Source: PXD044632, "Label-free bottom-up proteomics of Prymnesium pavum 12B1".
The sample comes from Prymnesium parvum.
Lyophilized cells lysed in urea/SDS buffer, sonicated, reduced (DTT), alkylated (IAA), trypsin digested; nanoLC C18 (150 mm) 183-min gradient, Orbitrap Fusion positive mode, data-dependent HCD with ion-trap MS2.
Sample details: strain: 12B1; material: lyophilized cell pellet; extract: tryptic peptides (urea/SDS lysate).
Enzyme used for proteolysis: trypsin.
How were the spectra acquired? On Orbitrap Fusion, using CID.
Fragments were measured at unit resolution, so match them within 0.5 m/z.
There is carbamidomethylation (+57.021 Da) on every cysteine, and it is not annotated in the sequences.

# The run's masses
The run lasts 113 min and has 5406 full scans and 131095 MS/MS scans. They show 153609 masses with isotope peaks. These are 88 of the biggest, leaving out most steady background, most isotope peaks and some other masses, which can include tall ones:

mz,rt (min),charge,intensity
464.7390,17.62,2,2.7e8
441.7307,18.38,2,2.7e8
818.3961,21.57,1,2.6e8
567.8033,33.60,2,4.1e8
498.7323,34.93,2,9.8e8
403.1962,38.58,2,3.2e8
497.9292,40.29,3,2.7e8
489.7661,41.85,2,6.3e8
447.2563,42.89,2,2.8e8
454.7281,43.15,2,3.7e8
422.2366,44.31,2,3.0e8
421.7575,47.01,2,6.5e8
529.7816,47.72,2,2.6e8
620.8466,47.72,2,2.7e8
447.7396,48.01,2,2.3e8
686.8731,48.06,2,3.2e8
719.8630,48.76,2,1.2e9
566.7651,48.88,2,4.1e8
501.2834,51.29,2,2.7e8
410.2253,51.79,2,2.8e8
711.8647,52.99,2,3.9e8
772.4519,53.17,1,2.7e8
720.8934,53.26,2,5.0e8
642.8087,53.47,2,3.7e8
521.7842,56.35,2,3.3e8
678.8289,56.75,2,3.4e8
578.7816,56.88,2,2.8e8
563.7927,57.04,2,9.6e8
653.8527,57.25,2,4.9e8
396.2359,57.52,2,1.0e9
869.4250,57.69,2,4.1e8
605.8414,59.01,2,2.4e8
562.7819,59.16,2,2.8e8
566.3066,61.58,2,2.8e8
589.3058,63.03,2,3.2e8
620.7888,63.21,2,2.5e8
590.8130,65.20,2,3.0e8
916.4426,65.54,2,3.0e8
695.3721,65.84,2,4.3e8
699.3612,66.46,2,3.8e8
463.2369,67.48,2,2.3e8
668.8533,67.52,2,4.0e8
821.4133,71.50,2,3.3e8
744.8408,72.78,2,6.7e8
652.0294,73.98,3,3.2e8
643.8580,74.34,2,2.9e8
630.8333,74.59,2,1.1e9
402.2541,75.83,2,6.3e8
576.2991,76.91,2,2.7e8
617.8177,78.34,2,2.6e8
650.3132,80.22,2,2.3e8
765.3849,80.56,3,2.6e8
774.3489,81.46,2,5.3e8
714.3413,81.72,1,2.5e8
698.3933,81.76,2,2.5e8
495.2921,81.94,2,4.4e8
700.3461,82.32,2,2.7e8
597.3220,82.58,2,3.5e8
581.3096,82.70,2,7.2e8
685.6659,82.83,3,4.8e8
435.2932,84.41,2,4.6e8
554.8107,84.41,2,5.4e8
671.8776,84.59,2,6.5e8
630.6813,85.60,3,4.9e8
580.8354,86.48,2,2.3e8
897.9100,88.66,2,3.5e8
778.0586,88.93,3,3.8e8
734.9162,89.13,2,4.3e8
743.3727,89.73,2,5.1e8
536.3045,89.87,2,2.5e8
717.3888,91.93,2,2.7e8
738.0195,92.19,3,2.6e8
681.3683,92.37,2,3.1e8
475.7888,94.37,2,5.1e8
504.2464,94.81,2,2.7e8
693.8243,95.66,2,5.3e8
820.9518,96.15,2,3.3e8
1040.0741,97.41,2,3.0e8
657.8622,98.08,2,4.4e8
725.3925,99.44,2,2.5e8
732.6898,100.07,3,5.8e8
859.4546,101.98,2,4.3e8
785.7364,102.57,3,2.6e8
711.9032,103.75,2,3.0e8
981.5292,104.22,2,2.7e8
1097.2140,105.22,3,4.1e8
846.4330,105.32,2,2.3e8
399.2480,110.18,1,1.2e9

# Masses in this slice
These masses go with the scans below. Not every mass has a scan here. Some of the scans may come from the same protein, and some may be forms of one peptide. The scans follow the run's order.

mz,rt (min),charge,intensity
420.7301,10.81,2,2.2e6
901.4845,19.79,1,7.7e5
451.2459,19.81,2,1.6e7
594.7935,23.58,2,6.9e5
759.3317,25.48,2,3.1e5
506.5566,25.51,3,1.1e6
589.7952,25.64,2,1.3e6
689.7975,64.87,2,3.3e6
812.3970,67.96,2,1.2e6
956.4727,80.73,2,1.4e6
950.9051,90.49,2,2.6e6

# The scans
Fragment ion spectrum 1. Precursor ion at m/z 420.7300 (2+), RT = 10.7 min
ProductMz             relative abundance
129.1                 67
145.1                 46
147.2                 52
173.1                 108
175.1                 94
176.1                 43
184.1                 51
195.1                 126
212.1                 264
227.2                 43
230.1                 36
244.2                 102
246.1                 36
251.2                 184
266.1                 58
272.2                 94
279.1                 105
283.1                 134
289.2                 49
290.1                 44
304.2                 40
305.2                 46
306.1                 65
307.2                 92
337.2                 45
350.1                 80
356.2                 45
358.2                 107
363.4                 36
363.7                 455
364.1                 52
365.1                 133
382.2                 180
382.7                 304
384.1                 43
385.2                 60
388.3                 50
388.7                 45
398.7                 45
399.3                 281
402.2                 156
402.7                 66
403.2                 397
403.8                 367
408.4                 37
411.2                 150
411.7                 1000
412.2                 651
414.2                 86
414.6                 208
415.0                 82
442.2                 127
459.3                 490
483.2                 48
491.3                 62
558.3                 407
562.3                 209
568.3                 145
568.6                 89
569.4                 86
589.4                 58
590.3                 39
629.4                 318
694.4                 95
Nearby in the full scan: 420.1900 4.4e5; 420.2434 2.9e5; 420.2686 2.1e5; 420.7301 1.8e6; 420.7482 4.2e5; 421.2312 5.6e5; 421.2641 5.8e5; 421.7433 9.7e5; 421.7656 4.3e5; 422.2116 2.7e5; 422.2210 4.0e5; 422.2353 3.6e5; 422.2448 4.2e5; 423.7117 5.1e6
Peak annotations: no ion series assigned
Sequence: unassigned

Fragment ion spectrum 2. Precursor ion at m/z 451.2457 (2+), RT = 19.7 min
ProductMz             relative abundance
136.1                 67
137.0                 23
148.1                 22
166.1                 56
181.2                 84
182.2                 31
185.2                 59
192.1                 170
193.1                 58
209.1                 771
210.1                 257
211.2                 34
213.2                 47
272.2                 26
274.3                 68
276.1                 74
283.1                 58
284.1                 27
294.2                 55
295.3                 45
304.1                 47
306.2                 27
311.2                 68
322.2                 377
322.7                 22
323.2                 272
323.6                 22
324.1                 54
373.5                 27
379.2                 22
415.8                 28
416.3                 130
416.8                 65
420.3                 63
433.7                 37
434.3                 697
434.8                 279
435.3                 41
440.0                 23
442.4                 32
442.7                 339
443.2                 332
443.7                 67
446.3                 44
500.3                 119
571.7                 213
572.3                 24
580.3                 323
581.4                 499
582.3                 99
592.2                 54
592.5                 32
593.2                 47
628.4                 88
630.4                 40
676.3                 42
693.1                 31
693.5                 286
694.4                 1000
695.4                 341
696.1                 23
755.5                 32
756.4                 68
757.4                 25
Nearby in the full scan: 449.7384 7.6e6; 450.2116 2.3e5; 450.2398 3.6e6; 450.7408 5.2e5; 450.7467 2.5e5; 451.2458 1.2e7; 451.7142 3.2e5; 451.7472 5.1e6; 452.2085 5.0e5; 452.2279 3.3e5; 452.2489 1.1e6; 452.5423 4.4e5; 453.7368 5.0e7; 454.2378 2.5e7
Peak annotations: 181.2 a2, 192.1 b2-NH3, 209.1 b2, 304.1 b3-H2O, 322.2 b3, 379.2 b4, 442.7 prec-H2O^2, 443.2 prec-NH3^2, 580.3 y5, 693.5 y6, 755.5 b7
Sequence: AHLGTQFK
Assignment confidence: firm, 99%
Alternative assignments: nothing close

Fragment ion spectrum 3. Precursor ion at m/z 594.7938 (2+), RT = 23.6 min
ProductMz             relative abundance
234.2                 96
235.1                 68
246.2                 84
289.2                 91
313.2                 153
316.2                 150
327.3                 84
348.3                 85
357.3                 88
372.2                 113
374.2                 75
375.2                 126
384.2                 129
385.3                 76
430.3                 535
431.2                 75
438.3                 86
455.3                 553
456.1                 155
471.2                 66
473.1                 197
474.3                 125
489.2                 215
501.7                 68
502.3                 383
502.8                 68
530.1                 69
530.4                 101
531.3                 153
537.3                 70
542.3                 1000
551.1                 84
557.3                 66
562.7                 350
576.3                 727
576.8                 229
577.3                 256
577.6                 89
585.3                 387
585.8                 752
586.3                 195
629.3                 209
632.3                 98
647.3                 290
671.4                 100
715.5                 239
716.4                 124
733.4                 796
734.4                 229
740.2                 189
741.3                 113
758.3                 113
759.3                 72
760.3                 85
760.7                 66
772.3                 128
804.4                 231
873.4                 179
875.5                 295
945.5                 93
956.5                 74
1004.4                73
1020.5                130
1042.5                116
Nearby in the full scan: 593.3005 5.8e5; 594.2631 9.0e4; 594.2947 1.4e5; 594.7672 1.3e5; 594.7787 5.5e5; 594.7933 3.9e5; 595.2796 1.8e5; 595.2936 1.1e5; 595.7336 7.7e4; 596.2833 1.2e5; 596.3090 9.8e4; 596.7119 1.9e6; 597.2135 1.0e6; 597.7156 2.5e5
Peak annotations: 246.2 y2, 357.3 y3-H2O, 375.2 y3, 537.3 y11^2, 557.3 b6, 585.8 prec-H2O^2, 632.3 y6, 715.5 b8, 716.4 b8+i, 760.3 y7, 945.5 y9, 1042.5 b11
Sequence: DGAGQQSAVEVK
Assignment confidence: good, 90%
Alternative assignments: nothing close

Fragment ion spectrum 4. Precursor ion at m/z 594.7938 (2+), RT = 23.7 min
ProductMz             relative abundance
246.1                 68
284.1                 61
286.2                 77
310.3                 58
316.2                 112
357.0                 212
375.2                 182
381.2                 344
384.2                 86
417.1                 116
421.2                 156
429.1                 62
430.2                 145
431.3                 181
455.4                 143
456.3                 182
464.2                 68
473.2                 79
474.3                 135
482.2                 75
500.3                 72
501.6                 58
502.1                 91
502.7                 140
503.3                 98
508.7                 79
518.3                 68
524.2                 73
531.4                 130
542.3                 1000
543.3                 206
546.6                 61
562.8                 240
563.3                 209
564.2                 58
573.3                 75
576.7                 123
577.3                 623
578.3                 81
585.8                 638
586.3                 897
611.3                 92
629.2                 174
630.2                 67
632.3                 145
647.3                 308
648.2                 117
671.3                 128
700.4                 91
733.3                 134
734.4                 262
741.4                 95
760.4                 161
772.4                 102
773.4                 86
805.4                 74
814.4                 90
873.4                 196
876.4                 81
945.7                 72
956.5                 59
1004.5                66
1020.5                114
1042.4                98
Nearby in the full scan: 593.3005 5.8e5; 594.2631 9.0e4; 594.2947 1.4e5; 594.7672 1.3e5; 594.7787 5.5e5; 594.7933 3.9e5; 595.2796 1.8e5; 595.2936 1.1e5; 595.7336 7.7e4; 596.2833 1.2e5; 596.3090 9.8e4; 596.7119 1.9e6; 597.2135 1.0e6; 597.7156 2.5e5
Same precursor as scan 3 and at about the same time. Recurring here: scan 3's b11, y2, y3, y6 and y7.
Peak annotations: 246.1 y2, 375.2 y3, 429.1 b5, 456.3 y4-H2O, 473.2 y9^2, 474.3 y4, 508.7 y10^2, 585.8 prec-H2O^2, 632.3 y6, 760.4 y7, 814.4 b9, 1042.4 b11
Sequence: DGAGQQSAVEVK
Assignment confidence: firm, 99%
Alternative assignments: nothing close

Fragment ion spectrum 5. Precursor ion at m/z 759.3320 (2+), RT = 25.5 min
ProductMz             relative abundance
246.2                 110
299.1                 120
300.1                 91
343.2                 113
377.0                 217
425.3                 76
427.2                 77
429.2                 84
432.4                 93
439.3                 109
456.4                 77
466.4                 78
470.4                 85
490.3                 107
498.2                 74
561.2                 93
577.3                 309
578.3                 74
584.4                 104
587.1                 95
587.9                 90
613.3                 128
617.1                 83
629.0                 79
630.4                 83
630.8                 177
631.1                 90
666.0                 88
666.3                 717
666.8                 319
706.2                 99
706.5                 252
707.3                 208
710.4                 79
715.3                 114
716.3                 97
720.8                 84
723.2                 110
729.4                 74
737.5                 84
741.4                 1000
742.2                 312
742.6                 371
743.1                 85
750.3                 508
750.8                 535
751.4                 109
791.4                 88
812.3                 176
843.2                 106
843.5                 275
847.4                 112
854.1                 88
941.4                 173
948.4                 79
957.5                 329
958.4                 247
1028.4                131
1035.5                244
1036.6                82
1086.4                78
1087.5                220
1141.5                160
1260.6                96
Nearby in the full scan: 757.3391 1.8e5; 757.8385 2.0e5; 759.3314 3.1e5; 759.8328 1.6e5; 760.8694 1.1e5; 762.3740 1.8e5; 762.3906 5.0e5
Peak annotations: 246.2 y2, 490.3 y4, 561.2 b6, 577.3 y5, 630.8 y11^2, 666.3 y12^2, 706.5 y6, 750.3 prec-H2O^2, 812.3 b8, 843.5 y7, 941.4 b9, 957.5 y8, 958.4 y8+i, 1028.4 b10, 1086.4 y9, 1141.5 b11, 1260.6 y11
Sequence: GEASSENHESLMAR
Assignment confidence: firm, 99%
Alternative assignments: nothing close

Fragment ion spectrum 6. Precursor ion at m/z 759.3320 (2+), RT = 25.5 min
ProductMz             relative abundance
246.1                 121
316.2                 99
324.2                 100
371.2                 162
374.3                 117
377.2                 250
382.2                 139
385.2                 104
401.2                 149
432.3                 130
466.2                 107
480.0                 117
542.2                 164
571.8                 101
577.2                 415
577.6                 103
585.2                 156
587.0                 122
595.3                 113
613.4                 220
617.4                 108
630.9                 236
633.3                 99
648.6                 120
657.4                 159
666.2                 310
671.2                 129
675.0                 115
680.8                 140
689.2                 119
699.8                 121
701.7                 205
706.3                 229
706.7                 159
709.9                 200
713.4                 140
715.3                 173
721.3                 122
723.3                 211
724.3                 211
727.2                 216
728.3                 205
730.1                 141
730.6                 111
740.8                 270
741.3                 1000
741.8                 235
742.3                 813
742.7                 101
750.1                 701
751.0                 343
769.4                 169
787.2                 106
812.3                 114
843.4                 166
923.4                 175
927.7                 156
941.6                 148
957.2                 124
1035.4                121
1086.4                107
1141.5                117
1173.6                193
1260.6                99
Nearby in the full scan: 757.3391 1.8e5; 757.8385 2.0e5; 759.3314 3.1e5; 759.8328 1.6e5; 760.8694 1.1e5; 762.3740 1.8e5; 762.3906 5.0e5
Same precursor as scan 5 and at about the same time. Shared peaks include that scan's y2, y5, y6, y7, y9, y11, y11^2 and y12^2.
Peak annotations: 246.1 y2, 377.2 y3, 432.3 b5, 577.2 y5, 630.9 y11^2, 666.2 y12^2, 706.3 y6, 750.1 prec-H2O^2, 812.3 b8, 843.4 y7, 923.4 b9-H2O, 1086.4 y9, 1141.5 b11, 1173.6 y10, 1260.6 y11
Sequence: GEASSENHESLMAR
Assignment confidence: firm, 99%
Alternative assignments: nothing close

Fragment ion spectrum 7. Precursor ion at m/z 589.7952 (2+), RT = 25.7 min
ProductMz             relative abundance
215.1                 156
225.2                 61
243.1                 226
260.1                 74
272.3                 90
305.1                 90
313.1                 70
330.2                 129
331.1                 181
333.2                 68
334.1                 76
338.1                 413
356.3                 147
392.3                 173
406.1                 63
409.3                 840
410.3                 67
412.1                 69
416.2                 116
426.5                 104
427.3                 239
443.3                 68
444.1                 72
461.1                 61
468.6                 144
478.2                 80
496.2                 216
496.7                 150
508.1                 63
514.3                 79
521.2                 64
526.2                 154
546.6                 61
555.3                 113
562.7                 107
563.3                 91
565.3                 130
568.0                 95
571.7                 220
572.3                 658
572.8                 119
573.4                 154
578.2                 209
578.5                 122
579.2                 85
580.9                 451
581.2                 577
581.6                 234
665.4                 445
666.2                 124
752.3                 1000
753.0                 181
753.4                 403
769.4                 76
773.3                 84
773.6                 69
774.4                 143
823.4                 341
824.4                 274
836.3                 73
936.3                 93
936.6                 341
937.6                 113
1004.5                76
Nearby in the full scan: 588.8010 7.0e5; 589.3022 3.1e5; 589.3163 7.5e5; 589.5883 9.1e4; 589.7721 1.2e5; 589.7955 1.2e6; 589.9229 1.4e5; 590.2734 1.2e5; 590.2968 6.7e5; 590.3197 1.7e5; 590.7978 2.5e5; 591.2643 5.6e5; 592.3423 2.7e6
Peak annotations: 215.1 a2, 225.2 b2-H2O, 243.1 b2, 305.1 y3, 333.2 y7^2, 338.1 b3-H2O, 356.3 b3, 392.3 y4, 409.3 b4-H2O, 410.3 b4-H2O+i, 427.3 b4, 514.3 b5, 521.2 y5, 581.2 prec-H2O^2, 665.4 y7, 752.3 y8, 769.4 b8-H2O, 823.4 y9, 936.6 y10, 937.6 y10+i, 1004.5 a11
Sequence: EILASSGESSAK
Assignment confidence: firm, 99%
Alternative assignments: nothing close

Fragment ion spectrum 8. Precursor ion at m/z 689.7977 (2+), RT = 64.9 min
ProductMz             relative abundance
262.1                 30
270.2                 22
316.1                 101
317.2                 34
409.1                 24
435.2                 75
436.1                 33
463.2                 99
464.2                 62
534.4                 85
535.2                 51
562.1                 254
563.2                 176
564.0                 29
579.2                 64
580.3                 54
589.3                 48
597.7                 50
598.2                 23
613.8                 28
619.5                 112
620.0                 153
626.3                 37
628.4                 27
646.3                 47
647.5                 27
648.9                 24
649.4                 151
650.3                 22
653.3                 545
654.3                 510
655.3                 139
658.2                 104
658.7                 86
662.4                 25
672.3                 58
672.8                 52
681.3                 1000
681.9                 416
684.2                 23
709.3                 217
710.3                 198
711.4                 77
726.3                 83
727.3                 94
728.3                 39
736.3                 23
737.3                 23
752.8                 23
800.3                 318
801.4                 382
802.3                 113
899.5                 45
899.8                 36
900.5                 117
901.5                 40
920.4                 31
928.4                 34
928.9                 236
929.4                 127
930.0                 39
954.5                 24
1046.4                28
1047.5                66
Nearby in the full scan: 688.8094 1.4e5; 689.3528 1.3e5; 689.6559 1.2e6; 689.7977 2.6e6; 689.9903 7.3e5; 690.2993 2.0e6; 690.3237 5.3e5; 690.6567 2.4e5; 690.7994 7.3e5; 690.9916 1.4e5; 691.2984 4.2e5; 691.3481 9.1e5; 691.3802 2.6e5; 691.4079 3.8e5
Peak annotations: no ion series assigned
Sequence: unassigned

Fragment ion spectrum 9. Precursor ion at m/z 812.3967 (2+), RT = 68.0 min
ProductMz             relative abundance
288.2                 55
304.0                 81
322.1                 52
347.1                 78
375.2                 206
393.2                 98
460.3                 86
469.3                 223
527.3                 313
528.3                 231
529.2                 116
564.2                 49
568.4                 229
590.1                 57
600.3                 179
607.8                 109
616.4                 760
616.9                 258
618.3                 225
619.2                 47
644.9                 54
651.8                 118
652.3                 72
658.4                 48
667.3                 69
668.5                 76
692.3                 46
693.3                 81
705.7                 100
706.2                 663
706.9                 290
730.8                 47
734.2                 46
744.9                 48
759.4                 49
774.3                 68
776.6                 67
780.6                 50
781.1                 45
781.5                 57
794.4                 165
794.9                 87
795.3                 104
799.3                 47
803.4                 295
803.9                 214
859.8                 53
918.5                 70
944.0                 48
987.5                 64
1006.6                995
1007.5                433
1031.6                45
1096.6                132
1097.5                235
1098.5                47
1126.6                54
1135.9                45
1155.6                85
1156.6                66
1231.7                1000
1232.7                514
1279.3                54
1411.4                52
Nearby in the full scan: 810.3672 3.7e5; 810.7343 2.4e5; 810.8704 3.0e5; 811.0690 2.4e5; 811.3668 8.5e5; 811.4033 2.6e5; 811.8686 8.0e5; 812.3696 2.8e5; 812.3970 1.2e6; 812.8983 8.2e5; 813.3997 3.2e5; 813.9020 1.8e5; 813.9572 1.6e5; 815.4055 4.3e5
Peak annotations: 322.1 b3, 375.2 b4-H2O, 393.2 b4, 469.3 y3, 568.4 y4, 600.3 b6-H2O, 616.4 y10^2, 618.3 b6, 619.2 b6+i, 651.8 y11^2, 667.3 y5, 781.5 y6, 803.4 prec-H2O^2, 1006.6 y8, 1007.5 y8+i, 1155.6 b11, 1156.6 b11+i, 1231.7 y10, 1232.7 y10+i
Sequence: YGTAPQPQNVVMYR
Assignment confidence: firm, 99%
Alternative assignments: nothing close

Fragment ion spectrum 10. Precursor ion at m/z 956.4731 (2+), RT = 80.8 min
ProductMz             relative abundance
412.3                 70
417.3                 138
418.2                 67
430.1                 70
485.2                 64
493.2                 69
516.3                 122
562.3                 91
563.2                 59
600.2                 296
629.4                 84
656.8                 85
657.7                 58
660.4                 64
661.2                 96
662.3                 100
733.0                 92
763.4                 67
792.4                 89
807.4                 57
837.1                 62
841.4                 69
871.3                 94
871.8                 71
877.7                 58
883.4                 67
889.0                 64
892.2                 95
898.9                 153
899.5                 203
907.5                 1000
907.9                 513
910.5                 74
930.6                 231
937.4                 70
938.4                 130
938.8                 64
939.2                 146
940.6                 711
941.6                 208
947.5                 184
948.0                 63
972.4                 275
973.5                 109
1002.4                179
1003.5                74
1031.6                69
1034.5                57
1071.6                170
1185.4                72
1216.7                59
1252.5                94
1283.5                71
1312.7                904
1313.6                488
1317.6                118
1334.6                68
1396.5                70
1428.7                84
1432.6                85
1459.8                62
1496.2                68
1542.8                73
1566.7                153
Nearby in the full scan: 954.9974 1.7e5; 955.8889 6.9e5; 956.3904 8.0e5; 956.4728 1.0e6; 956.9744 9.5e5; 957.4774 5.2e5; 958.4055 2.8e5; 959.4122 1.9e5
Peak annotations: 417.3 y4, 485.2 b5, 516.3 y5, 600.2 b6, 629.4 y6, 656.8 y13^2, 841.4 b9, 871.3 y17^2, 940.6 y9, 941.6 y9+i, 947.5 prec-H2O^2, 972.4 b10, 973.5 b10+i, 1071.6 y10, 1283.5 b13, 1312.7 y13, 1313.6 y13+i, 1396.5 b14, 1566.7 b16
Sequence: VAEANDPGSMPDVLVAQAK
Assignment confidence: firm, 99%
Alternative assignments: nothing close

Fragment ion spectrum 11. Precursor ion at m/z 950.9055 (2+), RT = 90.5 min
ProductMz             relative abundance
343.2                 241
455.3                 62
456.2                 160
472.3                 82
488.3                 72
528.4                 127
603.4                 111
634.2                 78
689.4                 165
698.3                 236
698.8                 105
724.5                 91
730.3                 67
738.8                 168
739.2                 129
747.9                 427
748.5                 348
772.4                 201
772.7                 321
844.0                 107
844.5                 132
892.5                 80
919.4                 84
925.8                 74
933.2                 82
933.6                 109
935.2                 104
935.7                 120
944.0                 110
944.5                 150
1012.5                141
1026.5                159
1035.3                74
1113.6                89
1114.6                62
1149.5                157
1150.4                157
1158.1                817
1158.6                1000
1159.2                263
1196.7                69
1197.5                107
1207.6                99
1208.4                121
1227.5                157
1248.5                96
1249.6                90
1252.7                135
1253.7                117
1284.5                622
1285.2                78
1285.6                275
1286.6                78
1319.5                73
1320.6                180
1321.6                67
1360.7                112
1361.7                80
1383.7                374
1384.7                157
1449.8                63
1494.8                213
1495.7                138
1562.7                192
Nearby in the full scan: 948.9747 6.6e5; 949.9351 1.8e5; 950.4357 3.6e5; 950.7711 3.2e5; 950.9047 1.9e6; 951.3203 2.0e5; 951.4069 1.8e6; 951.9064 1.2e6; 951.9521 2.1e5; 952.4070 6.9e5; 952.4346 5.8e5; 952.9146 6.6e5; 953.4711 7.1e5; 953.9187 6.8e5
Peak annotations: no ion series assigned
Sequence: unassigned

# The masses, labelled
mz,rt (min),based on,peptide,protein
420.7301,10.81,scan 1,not assigned,-
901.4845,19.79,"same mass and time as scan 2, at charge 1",AHLGTQFK,40S ribosomal protein S23 (A0AB34JIM7)
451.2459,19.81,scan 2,AHLGTQFK,40S ribosomal protein S23 (A0AB34JIM7)
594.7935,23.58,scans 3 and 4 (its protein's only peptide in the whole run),DGAGQQSAVEVK,PH domain-containing protein (A0AB34IHD9) (rests on one peptide)
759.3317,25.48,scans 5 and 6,GEASSENHESLMAR,Intraflagellar transport protein 172 homolog (A0AB34J579)
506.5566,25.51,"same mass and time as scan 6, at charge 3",GEASSENHESLMAR,Intraflagellar transport protein 172 homolog (A0AB34J579)
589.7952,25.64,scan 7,EILASSGESSAK,Intraflagellar transport protein 172 homolog (A0AB34J579)
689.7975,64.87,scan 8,not assigned,-
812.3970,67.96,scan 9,YGTAPQPQNVVMYR,Intraflagellar transport protein 172 homolog (A0AB34J579)
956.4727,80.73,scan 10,VAEANDPGSMPDVLVAQAK,Intraflagellar transport protein 172 homolog (A0AB34J579)
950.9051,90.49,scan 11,not assigned,-

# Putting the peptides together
- Scans 5, 6, 7, 9 and 10: 4 peptides of Intraflagellar transport protein 172 homolog (AB1Y20_003923, A0AB34J579). These scans cover residues 1194-1212, 1274-1287, 1476-1489 and 1494-1505 of its 1713 residues.